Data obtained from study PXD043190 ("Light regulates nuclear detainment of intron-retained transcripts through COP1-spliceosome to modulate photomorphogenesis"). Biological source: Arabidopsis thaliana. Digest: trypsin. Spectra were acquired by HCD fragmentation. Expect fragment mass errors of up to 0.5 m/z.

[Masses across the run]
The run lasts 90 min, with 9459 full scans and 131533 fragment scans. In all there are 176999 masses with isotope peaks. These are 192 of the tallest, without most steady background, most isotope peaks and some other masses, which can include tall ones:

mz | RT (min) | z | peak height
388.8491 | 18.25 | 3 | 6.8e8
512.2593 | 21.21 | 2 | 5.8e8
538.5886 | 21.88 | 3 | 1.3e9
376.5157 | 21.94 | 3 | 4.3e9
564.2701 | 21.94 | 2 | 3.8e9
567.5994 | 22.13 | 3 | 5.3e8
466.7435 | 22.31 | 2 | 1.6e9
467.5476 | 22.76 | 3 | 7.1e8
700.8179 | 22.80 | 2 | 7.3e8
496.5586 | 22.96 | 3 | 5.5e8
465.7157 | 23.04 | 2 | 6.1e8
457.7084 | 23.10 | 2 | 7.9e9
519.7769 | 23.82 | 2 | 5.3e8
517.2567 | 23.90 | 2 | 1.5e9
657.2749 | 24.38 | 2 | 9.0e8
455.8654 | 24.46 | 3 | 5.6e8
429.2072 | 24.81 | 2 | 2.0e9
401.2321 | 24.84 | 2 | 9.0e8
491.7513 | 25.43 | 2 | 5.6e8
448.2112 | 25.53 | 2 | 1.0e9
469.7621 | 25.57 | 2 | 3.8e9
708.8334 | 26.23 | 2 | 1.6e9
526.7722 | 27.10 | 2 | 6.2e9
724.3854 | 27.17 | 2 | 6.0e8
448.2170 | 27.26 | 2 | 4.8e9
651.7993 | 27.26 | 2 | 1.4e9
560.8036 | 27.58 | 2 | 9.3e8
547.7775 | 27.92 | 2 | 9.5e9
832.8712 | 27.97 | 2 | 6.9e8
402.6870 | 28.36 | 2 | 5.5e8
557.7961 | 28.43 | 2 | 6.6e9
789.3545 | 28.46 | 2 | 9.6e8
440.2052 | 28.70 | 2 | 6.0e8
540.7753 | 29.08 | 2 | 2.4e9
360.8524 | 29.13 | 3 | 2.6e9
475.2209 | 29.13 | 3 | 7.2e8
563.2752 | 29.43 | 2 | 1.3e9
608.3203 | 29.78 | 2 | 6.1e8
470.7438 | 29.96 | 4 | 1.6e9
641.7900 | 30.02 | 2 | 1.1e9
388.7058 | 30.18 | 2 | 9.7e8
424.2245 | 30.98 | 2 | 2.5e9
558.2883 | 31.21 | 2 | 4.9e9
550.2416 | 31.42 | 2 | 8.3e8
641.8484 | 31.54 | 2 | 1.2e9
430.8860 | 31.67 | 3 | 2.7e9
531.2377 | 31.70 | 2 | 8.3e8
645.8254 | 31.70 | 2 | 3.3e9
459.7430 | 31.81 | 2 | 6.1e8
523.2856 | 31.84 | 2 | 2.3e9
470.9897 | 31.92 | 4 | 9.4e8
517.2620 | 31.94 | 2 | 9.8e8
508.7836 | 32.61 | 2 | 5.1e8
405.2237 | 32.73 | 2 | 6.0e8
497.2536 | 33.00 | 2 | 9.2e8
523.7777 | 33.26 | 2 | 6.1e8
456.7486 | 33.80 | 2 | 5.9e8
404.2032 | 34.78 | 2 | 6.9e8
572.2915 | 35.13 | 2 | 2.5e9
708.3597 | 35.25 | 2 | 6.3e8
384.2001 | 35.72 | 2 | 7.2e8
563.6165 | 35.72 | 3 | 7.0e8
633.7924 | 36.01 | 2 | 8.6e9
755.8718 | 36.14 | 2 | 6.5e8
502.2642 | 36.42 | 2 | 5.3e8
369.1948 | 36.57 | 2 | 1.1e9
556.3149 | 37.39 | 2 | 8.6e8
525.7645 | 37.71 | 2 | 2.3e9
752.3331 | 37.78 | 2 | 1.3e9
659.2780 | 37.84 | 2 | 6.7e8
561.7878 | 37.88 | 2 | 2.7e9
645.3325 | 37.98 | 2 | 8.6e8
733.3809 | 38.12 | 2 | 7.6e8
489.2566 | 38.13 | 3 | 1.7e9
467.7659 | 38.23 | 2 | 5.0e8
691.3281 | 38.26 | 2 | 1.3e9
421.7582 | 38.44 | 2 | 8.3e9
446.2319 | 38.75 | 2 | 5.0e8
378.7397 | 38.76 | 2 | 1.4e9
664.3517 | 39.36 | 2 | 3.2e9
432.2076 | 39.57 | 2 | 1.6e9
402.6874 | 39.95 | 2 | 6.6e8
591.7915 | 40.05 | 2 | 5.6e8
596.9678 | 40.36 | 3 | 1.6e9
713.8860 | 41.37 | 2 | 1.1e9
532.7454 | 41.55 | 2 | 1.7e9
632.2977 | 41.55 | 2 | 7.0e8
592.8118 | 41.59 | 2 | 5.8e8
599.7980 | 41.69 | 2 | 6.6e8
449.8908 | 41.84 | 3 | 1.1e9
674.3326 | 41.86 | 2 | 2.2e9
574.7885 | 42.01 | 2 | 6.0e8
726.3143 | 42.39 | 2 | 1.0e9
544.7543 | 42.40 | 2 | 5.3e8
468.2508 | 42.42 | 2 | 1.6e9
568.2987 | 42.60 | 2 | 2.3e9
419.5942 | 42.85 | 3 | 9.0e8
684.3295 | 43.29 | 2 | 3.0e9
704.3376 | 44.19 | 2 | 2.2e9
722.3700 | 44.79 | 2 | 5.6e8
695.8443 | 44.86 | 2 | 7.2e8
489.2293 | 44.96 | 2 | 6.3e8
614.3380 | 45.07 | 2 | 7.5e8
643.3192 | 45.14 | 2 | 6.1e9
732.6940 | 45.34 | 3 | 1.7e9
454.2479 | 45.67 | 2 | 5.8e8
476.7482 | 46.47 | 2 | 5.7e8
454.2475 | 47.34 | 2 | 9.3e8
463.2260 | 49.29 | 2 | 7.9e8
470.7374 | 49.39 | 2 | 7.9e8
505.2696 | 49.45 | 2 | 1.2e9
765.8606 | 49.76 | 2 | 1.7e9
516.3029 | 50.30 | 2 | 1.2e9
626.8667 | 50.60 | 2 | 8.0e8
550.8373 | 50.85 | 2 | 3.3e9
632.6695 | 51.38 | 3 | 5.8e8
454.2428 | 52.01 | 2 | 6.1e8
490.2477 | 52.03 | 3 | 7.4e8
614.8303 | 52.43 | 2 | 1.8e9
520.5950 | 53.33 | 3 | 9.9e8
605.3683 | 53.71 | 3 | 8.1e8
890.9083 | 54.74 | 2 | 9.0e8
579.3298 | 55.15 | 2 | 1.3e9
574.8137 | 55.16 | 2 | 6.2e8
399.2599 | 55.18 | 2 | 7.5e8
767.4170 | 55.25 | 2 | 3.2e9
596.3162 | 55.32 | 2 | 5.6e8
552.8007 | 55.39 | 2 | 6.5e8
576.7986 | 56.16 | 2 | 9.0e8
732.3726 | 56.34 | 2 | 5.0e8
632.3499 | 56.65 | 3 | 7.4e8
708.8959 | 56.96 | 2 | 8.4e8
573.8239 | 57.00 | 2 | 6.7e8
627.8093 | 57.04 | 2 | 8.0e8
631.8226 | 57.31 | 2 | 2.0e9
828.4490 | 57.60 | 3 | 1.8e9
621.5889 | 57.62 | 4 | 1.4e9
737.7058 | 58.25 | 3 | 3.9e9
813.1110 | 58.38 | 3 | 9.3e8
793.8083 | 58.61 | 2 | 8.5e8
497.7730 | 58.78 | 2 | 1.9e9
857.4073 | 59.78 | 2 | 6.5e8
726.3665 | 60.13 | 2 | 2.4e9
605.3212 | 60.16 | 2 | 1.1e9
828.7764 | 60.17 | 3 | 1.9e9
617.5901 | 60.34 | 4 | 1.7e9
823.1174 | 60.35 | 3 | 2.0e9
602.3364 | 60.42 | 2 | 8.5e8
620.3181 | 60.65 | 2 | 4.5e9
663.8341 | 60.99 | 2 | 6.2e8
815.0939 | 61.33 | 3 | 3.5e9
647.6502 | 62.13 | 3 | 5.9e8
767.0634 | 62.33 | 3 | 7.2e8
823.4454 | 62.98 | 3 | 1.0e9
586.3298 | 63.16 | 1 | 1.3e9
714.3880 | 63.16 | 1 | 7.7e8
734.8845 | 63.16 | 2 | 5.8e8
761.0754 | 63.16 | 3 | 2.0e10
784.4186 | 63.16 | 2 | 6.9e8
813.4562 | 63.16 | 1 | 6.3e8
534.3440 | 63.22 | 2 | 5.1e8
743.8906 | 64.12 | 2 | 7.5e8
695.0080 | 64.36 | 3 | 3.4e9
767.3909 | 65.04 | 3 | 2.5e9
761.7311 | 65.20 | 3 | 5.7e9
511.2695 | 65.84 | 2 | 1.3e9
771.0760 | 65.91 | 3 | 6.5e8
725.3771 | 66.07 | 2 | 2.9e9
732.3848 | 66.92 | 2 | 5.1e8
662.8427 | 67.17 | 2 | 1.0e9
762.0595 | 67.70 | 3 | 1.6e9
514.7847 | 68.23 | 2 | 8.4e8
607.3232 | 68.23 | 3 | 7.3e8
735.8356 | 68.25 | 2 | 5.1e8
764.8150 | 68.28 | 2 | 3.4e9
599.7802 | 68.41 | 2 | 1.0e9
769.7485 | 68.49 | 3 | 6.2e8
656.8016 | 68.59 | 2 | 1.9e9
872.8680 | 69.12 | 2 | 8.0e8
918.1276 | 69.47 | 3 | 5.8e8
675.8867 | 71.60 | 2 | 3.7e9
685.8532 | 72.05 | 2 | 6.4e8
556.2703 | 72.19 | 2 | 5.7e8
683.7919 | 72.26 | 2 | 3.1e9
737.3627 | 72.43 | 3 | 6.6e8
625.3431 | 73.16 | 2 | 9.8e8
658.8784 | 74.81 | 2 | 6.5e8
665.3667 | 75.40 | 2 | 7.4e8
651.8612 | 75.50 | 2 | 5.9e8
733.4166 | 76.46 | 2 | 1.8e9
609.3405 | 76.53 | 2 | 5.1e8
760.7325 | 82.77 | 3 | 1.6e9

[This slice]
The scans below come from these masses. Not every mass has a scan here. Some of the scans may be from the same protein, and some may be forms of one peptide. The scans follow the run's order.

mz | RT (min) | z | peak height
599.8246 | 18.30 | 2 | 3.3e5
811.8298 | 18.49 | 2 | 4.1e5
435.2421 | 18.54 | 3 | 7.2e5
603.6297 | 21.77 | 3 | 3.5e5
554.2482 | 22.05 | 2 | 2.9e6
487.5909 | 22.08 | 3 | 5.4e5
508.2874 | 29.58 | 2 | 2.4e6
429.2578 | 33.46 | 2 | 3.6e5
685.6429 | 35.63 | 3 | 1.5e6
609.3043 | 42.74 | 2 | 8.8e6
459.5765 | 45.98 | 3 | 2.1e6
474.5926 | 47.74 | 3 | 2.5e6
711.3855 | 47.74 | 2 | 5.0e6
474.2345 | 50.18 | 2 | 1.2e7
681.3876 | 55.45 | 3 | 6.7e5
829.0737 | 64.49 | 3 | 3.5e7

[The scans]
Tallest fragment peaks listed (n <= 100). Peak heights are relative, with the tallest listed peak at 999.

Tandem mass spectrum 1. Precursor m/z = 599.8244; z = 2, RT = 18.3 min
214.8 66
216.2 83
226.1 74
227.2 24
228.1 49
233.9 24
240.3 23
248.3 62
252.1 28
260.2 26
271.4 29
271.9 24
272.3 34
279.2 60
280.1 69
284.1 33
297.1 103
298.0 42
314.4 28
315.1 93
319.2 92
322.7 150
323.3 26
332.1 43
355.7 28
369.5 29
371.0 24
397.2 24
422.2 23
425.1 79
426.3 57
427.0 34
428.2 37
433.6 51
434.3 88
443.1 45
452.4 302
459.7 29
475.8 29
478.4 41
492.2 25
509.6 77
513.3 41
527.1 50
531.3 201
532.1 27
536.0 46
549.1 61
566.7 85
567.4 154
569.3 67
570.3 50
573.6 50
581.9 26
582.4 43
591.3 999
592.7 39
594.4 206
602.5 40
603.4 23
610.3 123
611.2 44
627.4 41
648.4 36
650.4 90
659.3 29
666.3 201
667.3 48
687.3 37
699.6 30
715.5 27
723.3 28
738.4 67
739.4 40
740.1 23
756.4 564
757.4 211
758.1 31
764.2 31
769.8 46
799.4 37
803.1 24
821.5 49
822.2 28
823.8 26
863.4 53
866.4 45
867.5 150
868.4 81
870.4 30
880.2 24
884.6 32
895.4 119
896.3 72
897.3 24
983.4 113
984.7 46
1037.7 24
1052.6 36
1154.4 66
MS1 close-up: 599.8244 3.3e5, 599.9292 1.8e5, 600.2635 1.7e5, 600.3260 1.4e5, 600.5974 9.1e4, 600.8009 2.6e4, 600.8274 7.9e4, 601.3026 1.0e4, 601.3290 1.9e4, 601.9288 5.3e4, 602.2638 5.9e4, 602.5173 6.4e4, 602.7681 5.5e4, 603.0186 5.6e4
Ranking:
1) QSVQPKPDATK, 99%
Fragment annotation: 216.2 b(2), 248.3 y(2), 297.1 b(3)-H2O, 315.1 b(3), 319.2 y(3), 425.1 b(4)-H2O, 434.3 y(4), 513.3 y(5)-H2O, 531.3 y(5), 532.1 y(5)+i, 650.4 b(6)-H2O, 756.4 y(7), 757.4 y(7)+i, 863.4 b(8)-NH3, 867.5 y(8)-NH3, 868.4 y(8)-NH3+i, 884.6 y(8)

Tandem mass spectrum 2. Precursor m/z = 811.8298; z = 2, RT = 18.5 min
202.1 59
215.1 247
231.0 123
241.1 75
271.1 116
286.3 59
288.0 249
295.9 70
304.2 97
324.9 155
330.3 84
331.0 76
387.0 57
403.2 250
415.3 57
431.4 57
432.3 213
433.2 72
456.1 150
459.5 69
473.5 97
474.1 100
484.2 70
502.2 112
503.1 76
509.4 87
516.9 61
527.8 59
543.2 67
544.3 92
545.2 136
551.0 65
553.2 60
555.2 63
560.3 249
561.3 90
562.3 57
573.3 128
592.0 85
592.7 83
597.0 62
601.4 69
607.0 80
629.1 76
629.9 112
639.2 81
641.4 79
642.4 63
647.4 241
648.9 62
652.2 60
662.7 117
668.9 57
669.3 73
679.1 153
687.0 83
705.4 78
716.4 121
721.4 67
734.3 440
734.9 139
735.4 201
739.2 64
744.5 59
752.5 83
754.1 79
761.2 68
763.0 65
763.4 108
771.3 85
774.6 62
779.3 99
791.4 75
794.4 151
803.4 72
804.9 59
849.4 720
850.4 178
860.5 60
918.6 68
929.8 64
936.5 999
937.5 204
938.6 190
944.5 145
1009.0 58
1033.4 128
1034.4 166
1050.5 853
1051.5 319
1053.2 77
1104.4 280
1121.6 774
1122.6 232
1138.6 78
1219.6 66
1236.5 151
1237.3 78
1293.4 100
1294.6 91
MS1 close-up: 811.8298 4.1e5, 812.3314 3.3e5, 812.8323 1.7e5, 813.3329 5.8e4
Ranking:
1) VDDGDANSDSSQQER, 99%
Fragment annotation: 215.1 b(2), 304.2 y(2), 330.3 b(3), 415.3 y(3)-NH3, 432.3 y(3), 433.2 y(3)+i, 484.2 b(5)-H2O, 502.2 b(5), 545.2 a(6), 555.2 b(6)-H2O, 560.3 y(4), 573.3 b(6), 647.4 y(5), 669.3 b(7)-H2O, 716.4 y(6)-H2O, 734.3 y(6), 849.4 y(7), 850.4 y(7)+i, 936.5 y(8), 937.5 y(8)+i, 1033.4 y(9)-NH3, 1050.5 y(9), 1051.5 y(9)+i, 1121.6 y(10), 1122.6 y(10)+i, 1219.6 y(11)-NH3, 1236.5 y(11), 1293.4 y(12), 1294.6 y(12)+i

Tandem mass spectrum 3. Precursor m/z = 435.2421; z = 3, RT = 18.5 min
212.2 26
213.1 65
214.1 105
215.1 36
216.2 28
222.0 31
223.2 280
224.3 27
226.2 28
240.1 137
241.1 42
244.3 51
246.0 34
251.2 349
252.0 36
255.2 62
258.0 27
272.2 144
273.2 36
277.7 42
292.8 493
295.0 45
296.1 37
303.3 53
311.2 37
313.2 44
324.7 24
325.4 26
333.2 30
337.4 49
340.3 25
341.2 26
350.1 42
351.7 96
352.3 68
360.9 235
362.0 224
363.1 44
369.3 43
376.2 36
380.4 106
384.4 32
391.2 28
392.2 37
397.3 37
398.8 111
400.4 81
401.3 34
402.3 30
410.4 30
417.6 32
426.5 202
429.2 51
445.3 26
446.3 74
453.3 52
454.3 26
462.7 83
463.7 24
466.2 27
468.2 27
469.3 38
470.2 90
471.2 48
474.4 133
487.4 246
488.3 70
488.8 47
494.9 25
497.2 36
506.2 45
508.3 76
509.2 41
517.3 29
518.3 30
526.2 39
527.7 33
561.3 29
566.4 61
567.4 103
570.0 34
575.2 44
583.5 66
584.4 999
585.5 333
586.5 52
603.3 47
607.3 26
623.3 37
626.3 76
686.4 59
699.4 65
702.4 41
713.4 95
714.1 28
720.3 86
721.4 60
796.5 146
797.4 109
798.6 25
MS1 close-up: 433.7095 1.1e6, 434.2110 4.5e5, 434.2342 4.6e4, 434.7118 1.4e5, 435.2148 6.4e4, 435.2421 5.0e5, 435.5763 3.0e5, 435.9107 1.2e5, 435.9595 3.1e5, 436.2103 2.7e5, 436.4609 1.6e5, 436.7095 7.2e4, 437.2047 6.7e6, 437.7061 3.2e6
Ranking:
1) REIKGDPAYVR, 70%
Fragment annotation: 292.8 b(5)²⁺, 351.7 y(6)-H2O²⁺, 360.9 y(6)²⁺, 380.4 y(7)-H2O²⁺, 398.8 b(7)²⁺, 508.3 y(4), 567.4 b(5)-NH3, 584.4 b(5), 585.5 b(5)+i, 699.4 b(6), 720.3 y(6), 796.5 b(7)

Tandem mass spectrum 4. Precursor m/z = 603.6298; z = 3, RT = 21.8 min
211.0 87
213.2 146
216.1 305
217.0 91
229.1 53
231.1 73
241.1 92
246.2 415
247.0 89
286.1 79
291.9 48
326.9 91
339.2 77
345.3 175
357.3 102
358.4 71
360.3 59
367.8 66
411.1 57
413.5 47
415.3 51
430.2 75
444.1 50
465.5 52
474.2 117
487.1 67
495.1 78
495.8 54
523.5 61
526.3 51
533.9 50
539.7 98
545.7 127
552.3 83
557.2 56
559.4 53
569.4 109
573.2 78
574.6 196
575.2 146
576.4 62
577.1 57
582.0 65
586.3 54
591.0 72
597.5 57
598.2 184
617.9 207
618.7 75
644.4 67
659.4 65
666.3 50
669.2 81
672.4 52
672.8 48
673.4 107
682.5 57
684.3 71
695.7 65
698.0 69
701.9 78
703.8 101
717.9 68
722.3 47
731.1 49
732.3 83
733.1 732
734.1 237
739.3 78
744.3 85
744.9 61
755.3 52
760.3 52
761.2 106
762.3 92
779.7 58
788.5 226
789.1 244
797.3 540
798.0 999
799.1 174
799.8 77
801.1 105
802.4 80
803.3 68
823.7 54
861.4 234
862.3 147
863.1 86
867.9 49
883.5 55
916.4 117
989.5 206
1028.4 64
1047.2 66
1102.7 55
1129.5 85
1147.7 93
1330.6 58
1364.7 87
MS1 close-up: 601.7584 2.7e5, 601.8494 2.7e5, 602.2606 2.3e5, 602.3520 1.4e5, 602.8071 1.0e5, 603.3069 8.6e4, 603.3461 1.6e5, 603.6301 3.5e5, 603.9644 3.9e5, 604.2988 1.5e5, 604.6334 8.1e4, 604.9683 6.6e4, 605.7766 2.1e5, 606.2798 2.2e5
Ranking:
1) SKETESTGKEEEVEVK, 99%
Fragment annotation: 216.1 b(2), 229.1 y(2)-NH3, 246.2 y(2), 474.2 y(4), 539.7 b(10)²⁺, 557.2 b(5)-H2O, 574.6 y(10)²⁺ or y(15)³⁺, 575.2 b(5), 586.3 y(5)-NH3, 617.9 y(11)²⁺, 644.4 b(6)-H2O, 673.4 y(12)-H2O²⁺, 682.5 y(12)²⁺, 717.9 b(13)²⁺, 732.3 y(6), 733.1 y(13)²⁺, 788.5 y(14)-H2O²⁺, 797.3 y(14)²⁺, 861.4 y(7), 862.3 y(7)+i, 989.5 y(8), 1147.7 y(10)

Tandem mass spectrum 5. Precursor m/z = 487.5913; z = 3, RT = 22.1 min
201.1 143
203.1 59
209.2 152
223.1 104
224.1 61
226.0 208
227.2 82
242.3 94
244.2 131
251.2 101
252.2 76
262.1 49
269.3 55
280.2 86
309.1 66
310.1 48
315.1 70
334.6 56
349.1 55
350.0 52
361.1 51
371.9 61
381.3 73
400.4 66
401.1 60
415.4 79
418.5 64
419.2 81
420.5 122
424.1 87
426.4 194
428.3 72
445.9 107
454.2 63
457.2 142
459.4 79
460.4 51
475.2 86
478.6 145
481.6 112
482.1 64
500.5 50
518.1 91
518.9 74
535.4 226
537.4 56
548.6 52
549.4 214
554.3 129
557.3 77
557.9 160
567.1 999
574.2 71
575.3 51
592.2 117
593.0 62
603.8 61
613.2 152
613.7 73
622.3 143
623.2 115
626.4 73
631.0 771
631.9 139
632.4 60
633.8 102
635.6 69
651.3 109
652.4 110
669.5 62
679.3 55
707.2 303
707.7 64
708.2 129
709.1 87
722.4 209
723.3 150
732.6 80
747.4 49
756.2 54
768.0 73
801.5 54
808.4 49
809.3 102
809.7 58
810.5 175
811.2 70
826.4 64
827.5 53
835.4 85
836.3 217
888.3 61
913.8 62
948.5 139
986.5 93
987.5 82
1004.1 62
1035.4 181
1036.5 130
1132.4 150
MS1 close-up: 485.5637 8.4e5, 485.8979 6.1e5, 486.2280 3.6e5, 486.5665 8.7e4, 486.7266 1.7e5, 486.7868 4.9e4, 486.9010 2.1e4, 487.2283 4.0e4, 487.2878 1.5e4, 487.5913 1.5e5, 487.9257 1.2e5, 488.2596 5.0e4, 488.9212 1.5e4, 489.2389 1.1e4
Ranking:
1) SIKPSLKDENSDK, 99%
Fragment annotation: 201.1 b(2), 262.1 y(2), 349.1 y(3), 426.4 b(8)-H2O²⁺ or b(4), 475.2 y(8)²⁺, 481.6 precursor-H2O³⁺, 518.1 y(9)²⁺, 557.9 y(10)-H2O²⁺, 567.1 y(10)²⁺, 592.2 y(5), 626.4 b(6), 631.0 y(11)²⁺, 707.2 y(6), 835.4 y(7), 948.5 y(8), 1035.4 y(9), 1036.5 y(9)+i, 1132.4 y(10)

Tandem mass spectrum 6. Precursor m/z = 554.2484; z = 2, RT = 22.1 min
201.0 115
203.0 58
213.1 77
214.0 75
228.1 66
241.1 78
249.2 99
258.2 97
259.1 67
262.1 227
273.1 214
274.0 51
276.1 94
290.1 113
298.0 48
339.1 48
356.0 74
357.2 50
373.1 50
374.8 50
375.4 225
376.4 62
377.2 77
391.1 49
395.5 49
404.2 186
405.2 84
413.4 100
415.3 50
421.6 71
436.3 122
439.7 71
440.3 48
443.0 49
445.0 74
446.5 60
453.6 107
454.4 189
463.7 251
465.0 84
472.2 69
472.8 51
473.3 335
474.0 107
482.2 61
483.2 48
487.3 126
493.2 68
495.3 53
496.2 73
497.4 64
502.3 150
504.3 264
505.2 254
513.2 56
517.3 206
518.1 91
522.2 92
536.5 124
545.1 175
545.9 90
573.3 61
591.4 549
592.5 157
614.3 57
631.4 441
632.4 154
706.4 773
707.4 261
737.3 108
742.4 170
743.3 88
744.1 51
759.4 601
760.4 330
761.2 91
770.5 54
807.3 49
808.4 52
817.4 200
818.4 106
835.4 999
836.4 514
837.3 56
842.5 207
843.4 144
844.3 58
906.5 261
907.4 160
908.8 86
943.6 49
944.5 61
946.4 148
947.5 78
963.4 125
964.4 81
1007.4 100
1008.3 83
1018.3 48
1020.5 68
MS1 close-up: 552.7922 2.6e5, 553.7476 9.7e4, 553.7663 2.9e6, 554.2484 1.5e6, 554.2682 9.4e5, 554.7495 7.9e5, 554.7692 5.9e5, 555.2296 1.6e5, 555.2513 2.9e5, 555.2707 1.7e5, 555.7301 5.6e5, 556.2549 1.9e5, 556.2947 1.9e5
Ranking:
1) SGQEDSELSR, 99%
Fragment annotation: 262.1 y(2), 273.1 b(3), 473.3 y(8)-H2O²⁺, 487.3 y(4)-NH3, 504.3 y(4), 517.3 b(5), 518.1 b(5)+i, 573.3 y(5)-H2O, 591.4 y(5), 592.5 y(5)+i, 706.4 y(6), 707.4 y(6)+i, 817.4 y(7)-H2O, 835.4 y(7), 836.4 y(7)+i, 946.4 y(8)-NH3, 947.5 y(8)-NH3+i, 963.4 y(8), 964.4 y(8)+i, 1020.5 y(9)

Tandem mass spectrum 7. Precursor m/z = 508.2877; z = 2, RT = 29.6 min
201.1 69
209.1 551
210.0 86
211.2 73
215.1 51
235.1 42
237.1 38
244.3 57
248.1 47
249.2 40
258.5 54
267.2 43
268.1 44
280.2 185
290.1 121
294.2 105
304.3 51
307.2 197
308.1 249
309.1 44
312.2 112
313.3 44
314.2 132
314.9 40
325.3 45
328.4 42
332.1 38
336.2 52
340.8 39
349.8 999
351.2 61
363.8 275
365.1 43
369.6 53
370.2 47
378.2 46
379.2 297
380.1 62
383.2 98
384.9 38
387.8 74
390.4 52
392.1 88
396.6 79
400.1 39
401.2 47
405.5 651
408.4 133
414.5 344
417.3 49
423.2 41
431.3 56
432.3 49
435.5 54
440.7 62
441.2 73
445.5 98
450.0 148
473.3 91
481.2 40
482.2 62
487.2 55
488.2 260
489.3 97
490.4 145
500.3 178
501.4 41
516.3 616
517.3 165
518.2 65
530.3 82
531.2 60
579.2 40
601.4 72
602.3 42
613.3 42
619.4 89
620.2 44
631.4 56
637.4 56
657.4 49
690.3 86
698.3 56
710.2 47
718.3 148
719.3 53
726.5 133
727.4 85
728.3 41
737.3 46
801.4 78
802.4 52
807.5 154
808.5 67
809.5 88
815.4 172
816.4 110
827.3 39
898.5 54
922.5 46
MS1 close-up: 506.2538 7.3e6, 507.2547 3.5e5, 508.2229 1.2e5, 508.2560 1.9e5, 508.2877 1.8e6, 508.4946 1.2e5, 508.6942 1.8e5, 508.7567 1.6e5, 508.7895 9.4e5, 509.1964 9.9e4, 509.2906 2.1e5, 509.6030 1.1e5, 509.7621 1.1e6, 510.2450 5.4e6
Ranking:
1) AHAVHPITAV, 50%
2) AHAVHPLTAV, 50%
The I/L forms fit the peaks equally well.
Fragment annotation, taking the likeliest candidate: 209.1 b(2), 280.2 b(3), 290.1 y(3), 307.2 b(6)²⁺, 351.2 a(4), 363.8 b(7)²⁺, 379.2 b(4), 380.1 b(4)+i, 414.5 b(8)²⁺, 488.2 a(5), 500.3 y(5), 501.4 y(5)+i, 516.3 b(5), 517.3 b(5)+i, 613.3 b(6), 619.4 y(6)-H2O, 620.2 y(6)-H2O+i, 637.4 y(6), 726.5 b(7), 807.5 y(8), 808.5 y(8)+i, 809.5 b(8)-H2O, 898.5 b(9)

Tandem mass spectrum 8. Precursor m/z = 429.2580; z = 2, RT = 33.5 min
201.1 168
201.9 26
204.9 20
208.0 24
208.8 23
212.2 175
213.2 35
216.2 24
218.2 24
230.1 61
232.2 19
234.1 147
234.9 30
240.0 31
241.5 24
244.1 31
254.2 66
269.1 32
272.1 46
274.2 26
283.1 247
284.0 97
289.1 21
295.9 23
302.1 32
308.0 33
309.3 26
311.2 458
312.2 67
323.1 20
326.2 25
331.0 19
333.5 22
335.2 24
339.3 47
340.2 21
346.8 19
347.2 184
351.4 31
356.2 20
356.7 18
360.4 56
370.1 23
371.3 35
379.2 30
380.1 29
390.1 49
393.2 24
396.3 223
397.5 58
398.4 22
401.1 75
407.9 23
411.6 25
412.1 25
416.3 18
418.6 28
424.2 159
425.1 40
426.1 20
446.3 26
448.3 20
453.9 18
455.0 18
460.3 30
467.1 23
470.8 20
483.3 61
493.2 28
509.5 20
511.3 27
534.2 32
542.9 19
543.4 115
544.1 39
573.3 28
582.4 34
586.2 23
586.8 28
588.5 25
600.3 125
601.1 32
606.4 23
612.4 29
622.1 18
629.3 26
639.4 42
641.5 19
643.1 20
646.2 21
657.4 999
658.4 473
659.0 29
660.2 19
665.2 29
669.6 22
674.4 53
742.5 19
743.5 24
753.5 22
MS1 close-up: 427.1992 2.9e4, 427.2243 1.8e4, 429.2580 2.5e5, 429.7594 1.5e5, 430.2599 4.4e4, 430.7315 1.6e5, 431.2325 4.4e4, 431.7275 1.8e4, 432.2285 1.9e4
Ranking:
1) SIGGPVISK, 99%
Fragment annotation: 201.1 b(2), 216.2 y(2)-H2O, 230.1 a(3), 234.1 y(2), 347.2 y(3), 412.1 b(5), 446.3 y(4), 511.3 b(6), 543.4 y(5), 582.4 y(6)-H2O, 600.3 y(6), 639.4 y(7)-H2O, 657.4 y(7), 658.4 y(7)+i

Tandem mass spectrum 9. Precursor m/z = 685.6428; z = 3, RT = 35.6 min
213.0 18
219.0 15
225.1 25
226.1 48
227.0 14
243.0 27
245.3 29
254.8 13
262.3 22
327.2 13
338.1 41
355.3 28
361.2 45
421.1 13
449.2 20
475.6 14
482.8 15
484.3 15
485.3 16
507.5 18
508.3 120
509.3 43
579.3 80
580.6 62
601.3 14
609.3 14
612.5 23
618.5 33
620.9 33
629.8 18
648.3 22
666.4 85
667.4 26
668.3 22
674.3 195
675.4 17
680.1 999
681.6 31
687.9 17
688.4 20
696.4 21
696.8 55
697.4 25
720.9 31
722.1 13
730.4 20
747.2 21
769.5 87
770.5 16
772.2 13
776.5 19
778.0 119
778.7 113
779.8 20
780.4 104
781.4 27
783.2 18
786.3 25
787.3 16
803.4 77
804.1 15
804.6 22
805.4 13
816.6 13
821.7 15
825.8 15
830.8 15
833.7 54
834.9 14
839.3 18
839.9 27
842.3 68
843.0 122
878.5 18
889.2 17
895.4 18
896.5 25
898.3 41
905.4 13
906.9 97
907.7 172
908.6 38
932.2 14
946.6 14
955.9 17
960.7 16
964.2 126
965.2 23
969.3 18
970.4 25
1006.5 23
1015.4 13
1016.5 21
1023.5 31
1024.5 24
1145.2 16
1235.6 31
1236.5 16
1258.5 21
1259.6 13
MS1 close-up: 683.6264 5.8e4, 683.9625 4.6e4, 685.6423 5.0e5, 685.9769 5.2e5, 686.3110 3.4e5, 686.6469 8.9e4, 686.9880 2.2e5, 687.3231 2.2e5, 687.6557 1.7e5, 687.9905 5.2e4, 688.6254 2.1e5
Ranking:
1) QNEEYRPDQDNSAFVSR, 99%
Fragment annotation: 225.1 b(2)-H2O, 226.1 b(2)-NH3, 243.0 b(2), 262.3 y(2), 361.2 y(3), 508.3 y(4), 509.3 y(4)+i, 579.3 y(5), 618.5 y(11)²⁺, 648.3 y(6)-H2O, 666.4 y(6), 667.4 y(6)+i, 680.1 precursor-H2O³⁺, 696.4 y(12)²⁺, 778.0 y(13)²⁺, 780.4 y(7), 781.4 y(7)+i, 803.4 b(6)-NH3, 906.9 y(15)²⁺, 964.2 y(16)²⁺, 1023.5 y(9), 1024.5 y(9)+i, 1235.6 y(11), 1236.5 y(11)+i, 1258.5 b(10)-NH3, 1259.6 b(10)-NH3+i

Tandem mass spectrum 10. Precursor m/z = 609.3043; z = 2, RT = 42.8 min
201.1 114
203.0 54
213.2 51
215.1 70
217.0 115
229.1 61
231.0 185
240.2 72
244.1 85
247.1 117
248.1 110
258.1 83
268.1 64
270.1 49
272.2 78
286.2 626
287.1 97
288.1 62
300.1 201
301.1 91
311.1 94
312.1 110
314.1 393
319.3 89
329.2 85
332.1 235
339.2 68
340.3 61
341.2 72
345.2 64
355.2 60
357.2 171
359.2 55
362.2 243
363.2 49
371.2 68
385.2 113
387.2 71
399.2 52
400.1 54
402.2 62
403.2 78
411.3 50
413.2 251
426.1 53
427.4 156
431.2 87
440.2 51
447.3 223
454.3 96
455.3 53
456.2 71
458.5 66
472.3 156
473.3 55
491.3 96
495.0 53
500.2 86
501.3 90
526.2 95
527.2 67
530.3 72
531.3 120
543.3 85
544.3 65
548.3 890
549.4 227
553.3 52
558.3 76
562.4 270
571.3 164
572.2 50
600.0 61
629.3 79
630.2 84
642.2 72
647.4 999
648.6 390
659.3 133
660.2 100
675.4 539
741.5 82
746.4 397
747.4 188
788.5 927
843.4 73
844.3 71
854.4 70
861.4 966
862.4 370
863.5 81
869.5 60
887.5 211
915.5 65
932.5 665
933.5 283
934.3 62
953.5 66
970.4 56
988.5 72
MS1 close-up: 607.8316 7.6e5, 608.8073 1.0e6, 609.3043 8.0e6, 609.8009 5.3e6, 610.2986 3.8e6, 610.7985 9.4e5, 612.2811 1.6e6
Ranking:
1) GDLADVVGENTK, 99%
Fragment annotation: 248.1 y(2), 258.1 a(3), 268.1 b(3)-H2O, 286.2 b(3), 329.2 a(4), 339.2 b(4)-H2O, 345.2 y(3)-NH3, 357.2 b(4), 362.2 y(3), 363.2 y(3)+i, 454.3 b(5)-H2O, 472.3 b(5), 491.3 y(4), 530.3 y(5)-H2O, 531.3 y(5)-NH3, 543.3 a(6), 548.3 y(5), 549.4 y(5)+i, 553.3 b(6)-H2O, 571.3 b(6), 572.2 b(6)+i, 629.3 y(6)-H2O, 647.4 y(6), 648.6 y(6)+i, 746.4 y(7), 747.4 y(7)+i, 843.4 y(8)-H2O, 861.4 y(8), 862.4 y(8)+i, 915.5 y(9)-NH3, 932.5 y(9), 933.5 y(9)+i, 953.5 b(10)-NH3, 970.4 b(10)

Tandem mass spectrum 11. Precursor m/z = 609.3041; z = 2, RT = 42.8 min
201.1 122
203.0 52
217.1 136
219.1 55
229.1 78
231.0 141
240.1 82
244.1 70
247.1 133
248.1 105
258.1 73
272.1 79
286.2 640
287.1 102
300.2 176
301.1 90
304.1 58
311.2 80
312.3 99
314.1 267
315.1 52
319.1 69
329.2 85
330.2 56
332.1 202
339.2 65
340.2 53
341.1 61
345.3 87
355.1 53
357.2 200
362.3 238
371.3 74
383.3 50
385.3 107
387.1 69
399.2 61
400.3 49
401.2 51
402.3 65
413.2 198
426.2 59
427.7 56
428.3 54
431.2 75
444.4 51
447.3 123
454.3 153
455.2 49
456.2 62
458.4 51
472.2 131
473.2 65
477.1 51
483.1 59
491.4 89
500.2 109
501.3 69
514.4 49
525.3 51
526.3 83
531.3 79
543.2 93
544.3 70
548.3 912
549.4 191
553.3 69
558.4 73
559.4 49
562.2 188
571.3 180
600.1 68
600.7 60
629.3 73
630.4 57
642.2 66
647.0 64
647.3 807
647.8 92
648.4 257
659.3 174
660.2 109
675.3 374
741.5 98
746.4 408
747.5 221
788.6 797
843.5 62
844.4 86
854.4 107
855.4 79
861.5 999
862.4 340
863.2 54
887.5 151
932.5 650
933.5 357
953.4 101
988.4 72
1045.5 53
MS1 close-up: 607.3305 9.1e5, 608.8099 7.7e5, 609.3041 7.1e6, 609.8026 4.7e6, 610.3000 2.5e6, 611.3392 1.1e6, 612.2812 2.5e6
The same precursor as scan 10 and at about the same time. Recurring here: scan 10's b(6), y(3), y(4), y(5), y(6), y(7), y(8) and y(9).
Ranking:
1) GDLADVVGENTK, 99%
Fragment annotation: 258.1 a(3), 286.2 b(3), 329.2 a(4), 339.2 b(4)-H2O, 357.2 b(4), 362.3 y(3), 431.2 y(8)²⁺, 454.3 b(5)-H2O, 472.2 b(5), 491.4 y(4), 531.3 y(5)-NH3, 548.3 y(5), 549.4 y(5)+i, 553.3 b(6)-H2O, 571.3 b(6), 629.3 y(6)-H2O, 647.3 y(6), 746.4 y(7), 747.5 y(7)+i, 843.5 y(8)-H2O, 844.4 y(8)-NH3, 861.5 y(8), 862.4 y(8)+i, 932.5 y(9), 933.5 y(9)+i, 953.4 b(10)-NH3, 1045.5 y(10)

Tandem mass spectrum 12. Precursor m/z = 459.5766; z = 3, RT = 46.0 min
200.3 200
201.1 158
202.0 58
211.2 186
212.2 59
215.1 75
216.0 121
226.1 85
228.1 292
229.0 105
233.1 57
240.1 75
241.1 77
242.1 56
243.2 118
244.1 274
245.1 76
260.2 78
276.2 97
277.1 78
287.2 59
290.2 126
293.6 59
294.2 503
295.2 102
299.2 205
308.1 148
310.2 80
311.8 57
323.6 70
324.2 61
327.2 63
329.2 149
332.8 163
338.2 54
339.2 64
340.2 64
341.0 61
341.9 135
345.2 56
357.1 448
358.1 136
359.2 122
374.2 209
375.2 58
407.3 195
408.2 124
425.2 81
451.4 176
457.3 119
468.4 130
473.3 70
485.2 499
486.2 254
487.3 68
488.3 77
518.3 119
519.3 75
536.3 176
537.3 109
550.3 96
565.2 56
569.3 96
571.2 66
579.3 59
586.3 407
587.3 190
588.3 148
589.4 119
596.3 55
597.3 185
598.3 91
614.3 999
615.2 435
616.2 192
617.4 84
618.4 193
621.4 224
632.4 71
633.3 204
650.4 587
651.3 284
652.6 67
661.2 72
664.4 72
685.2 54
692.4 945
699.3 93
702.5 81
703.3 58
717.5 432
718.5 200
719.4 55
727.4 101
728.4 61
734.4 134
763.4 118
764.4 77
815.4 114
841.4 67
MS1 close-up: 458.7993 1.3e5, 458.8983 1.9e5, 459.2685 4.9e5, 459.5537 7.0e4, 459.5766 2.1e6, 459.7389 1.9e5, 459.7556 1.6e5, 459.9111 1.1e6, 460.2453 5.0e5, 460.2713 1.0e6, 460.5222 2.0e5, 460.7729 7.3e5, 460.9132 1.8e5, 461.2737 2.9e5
Ranking:
1) AREQELNELFK, 99%
Fragment annotation: 211.2 b(2)-NH3, 228.1 b(2), 243.2 b(4)²⁺, 276.2 y(2)-H2O, 294.2 y(2), 329.2 a(3), 339.2 b(3)-H2O, 340.2 b(3)-NH3, 357.1 b(3), 358.1 b(3)+i, 407.3 y(3), 485.2 b(4), 518.3 y(4)-H2O, 536.3 y(4), 596.3 b(5)-H2O, 614.3 b(5), 615.2 b(5)+i, 650.4 y(5), 651.3 y(5)+i, 727.4 b(6), 728.4 b(6)+i, 763.4 y(6), 841.4 b(7)

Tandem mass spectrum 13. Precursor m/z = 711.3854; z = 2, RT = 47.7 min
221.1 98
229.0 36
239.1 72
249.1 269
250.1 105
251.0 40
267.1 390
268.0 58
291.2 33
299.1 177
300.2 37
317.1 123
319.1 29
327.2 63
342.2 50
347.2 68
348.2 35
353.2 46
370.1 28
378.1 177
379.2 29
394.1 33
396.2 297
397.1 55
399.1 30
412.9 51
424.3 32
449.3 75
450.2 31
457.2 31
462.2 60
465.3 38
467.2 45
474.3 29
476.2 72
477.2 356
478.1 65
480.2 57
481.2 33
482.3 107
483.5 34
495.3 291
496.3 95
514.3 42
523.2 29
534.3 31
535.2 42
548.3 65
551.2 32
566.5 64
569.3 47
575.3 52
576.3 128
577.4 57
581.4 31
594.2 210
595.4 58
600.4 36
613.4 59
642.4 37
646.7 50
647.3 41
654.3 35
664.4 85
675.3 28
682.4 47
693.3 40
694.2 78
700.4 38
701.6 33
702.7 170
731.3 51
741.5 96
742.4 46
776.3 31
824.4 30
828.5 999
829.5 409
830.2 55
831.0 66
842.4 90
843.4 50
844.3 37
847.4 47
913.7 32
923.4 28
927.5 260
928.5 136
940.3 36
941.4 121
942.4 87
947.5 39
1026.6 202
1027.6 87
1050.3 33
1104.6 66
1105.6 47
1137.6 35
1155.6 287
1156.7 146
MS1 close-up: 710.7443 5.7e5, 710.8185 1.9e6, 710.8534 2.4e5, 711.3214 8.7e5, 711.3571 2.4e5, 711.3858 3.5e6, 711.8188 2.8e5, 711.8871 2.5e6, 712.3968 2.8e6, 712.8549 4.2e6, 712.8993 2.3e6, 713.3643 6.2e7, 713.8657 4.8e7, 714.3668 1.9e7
Ranking:
1) EHEVVPGVVESLK, 99%
Fragment annotation: 239.1 a(2), 249.1 b(2)-H2O, 267.1 b(2), 347.2 y(3), 378.1 b(3)-H2O, 379.2 b(3)-H2O+i, 396.2 b(3), 397.1 b(3)+i, 467.2 a(4), 476.2 y(4), 477.2 b(4)-H2O, 478.1 b(4)-H2O+i, 495.3 b(4), 496.3 b(4)+i, 575.3 y(5), 576.3 b(5)-H2O, 577.4 b(5)-H2O+i, 594.2 b(5), 595.4 b(5)+i, 702.7 precursor-H2O²⁺, 828.5 y(8), 829.5 y(8)+i, 847.4 b(8), 927.5 y(9), 928.5 y(9)+i, 1026.6 y(10), 1027.6 y(10)+i, 1137.6 y(11)-H2O, 1155.6 y(11), 1156.7 y(11)+i

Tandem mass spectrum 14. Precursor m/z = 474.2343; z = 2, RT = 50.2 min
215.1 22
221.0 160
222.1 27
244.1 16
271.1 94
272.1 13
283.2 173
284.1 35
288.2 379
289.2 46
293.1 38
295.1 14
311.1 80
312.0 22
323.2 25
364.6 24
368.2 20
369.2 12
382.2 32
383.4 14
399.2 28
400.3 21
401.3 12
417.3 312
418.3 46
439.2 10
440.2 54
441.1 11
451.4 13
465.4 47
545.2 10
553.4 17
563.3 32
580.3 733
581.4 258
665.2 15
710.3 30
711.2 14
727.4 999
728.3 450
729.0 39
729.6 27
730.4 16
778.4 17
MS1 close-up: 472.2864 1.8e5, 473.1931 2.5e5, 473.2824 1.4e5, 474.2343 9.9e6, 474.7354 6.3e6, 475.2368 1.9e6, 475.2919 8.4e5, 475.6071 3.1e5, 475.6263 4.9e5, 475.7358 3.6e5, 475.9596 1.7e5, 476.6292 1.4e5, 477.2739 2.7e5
Ranking:
1) GYFYEIR, 98%
Fragment annotation: 221.0 b(2), 271.1 y(2)-NH3, 288.2 y(2), 399.2 y(3)-H2O, 417.3 y(3), 418.3 y(3)+i, 465.4 precursor-H2O²⁺, 563.3 y(4)-NH3, 580.3 y(4), 581.4 y(4)+i, 710.3 y(5)-NH3, 711.2 y(5)-NH3+i, 727.4 y(5), 728.3 y(5)+i

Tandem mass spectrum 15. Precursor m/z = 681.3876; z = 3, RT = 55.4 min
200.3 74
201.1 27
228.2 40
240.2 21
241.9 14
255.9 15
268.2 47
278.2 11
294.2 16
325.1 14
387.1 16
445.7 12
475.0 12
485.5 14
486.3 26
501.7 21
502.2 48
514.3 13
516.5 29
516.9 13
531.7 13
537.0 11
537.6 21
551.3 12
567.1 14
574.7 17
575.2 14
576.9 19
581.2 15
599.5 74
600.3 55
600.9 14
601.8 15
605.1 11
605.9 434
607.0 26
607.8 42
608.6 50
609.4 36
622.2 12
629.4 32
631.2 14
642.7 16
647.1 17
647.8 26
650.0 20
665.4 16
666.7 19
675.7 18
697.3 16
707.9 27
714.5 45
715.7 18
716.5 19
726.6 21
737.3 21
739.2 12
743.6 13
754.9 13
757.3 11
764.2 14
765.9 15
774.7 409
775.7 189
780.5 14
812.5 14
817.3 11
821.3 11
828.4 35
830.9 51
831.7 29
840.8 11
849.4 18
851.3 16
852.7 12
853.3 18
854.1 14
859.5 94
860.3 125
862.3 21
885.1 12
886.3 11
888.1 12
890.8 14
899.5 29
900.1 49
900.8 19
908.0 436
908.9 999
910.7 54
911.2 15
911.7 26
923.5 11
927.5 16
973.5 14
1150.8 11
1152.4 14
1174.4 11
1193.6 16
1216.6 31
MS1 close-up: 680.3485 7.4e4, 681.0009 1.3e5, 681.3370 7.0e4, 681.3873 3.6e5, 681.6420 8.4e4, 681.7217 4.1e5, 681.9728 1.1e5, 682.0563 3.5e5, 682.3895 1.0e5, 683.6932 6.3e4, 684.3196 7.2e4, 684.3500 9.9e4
Ranking:
1) NLPGLPTRHENVDIVVIR, 99%
Fragment annotation: 200.3 a(2), 228.2 b(2), 486.3 y(4), 599.5 y(5), 605.9 y(16)³⁺, 714.5 y(6), 774.7 y(13)²⁺, 828.4 b(15)²⁺, 859.5 y(15)²⁺, 908.0 y(16)²⁺, 910.7 y(8)-NH3

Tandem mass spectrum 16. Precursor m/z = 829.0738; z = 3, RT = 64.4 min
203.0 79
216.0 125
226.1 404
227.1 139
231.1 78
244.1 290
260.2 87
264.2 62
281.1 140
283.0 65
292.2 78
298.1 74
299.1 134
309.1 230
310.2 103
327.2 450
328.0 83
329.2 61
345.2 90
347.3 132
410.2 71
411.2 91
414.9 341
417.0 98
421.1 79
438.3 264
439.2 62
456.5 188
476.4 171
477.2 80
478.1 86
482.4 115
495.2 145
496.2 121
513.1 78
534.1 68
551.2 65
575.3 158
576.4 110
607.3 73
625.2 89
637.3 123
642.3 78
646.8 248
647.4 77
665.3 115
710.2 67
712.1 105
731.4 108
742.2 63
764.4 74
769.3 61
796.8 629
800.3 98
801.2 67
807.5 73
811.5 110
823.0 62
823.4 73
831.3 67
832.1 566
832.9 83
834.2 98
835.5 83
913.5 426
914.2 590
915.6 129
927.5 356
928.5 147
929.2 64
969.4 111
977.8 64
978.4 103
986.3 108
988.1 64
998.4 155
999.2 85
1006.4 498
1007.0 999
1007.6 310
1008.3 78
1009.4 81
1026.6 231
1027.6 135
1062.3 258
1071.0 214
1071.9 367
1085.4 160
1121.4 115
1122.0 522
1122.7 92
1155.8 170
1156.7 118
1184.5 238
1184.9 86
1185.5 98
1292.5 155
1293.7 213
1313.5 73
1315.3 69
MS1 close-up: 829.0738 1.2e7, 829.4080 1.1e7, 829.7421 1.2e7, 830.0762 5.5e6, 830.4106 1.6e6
Relative to scan 13, this peptide measures about 1063.44 Da heavier. Recurring here: scan 13's y(3), y(4), y(5), y(9), y(10) and y(11).
Ranking:
1) ENTEGEYAGLEHEVVPGVVESLK, 99%
Fragment annotation: 216.0 a(2), 226.1 b(2)-H2O, 244.1 b(2), 260.2 y(2), 327.2 b(3)-H2O, 345.2 b(3), 347.3 y(3), 414.9 y(8)²⁺, 476.4 y(4), 513.1 b(5)-H2O, 575.3 y(5), 642.3 b(6)-H2O, 646.8 y(12)²⁺, 731.4 y(7), 796.8 y(15)²⁺, 811.5 y(8)-NH3, 832.1 y(16)²⁺, 913.5 y(17)²⁺, 927.5 y(9), 928.5 y(9)+i, 1007.0 y(19)²⁺, 1026.6 y(10), 1027.6 y(10)+i, 1071.0 y(20)²⁺, 1122.0 y(21)²⁺, 1155.8 y(11), 1156.7 y(11)+i, 1313.5 b(12)-NH3

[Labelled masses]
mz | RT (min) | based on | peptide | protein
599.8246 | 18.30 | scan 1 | QSVQPKPDATK | At2g20280
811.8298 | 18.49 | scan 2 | VDDGDANSDSSQQER | hypothetical protein (A0A7G2ESJ9)
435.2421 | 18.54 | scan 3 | REIKGDPAYVR (uncertain) | a variant or close relative of At1g60710, if the peptide is right
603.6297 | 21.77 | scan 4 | SKETESTGKEEEVEVK | hypothetical protein (A0A7G2DRC6)
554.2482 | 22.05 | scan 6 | SGQEDSELSR | hypothetical protein (A0A7G2ESJ9)
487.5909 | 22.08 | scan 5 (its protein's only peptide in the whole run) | SIKPSLKDENSDK | SRPK4 (rests on one peptide)
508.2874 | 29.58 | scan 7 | AHAVHPITAV (I or L uncertain) | At1g60710 (or a close relative)
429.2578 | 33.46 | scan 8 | SIGGPVISK | AGD4 (or a close relative)
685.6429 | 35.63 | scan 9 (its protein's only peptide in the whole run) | QNEEYRPDQDNSAFVSR | CDC73 (rests on one peptide)
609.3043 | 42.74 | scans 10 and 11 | GDLADVVGENTK | Importin N-terminal domain-containing protein (A0A654F5A9)
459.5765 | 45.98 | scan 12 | AREQELNELFK | At2g20280
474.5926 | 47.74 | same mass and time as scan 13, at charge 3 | EHEVVPGVVESLK | hypothetical protein (A0A7G2F3G0) (or a close relative)
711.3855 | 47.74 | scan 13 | EHEVVPGVVESLK | hypothetical protein (A0A7G2F3G0) (or a close relative)
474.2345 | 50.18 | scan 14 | GYFYEIR | APX3
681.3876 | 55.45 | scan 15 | NLPGLPTRHENVDIVVIR | hypothetical protein (A0A7G2F3G0)
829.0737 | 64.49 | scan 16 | ENTEGEYAGLEHEVVPGVVESLK | hypothetical protein (A0A7G2F3G0) (or a close relative)

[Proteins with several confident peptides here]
- Scans 1 and 12: 2 peptides of Zinc finger CCCH domain-containing protein 21 (At2g20280, Q9SK74). These scans cover residues 43-53 and 65-75 of its 371 residues.
- Scans 2 and 6: 2 peptides of hypothetical protein (AT9943_LOCUS11890, A0A7G2ESJ9). These scans cover residues 1004-1013 and 1322-1336 of its 1388 residues.
- Scans 13, 15 and 16: 3 peptides of hypothetical protein (AT9943_LOCUS17567, A0A7G2F3G0). These scans cover residues 130-170 of its 752 residues. 2 of the peptides could also come from a close relative.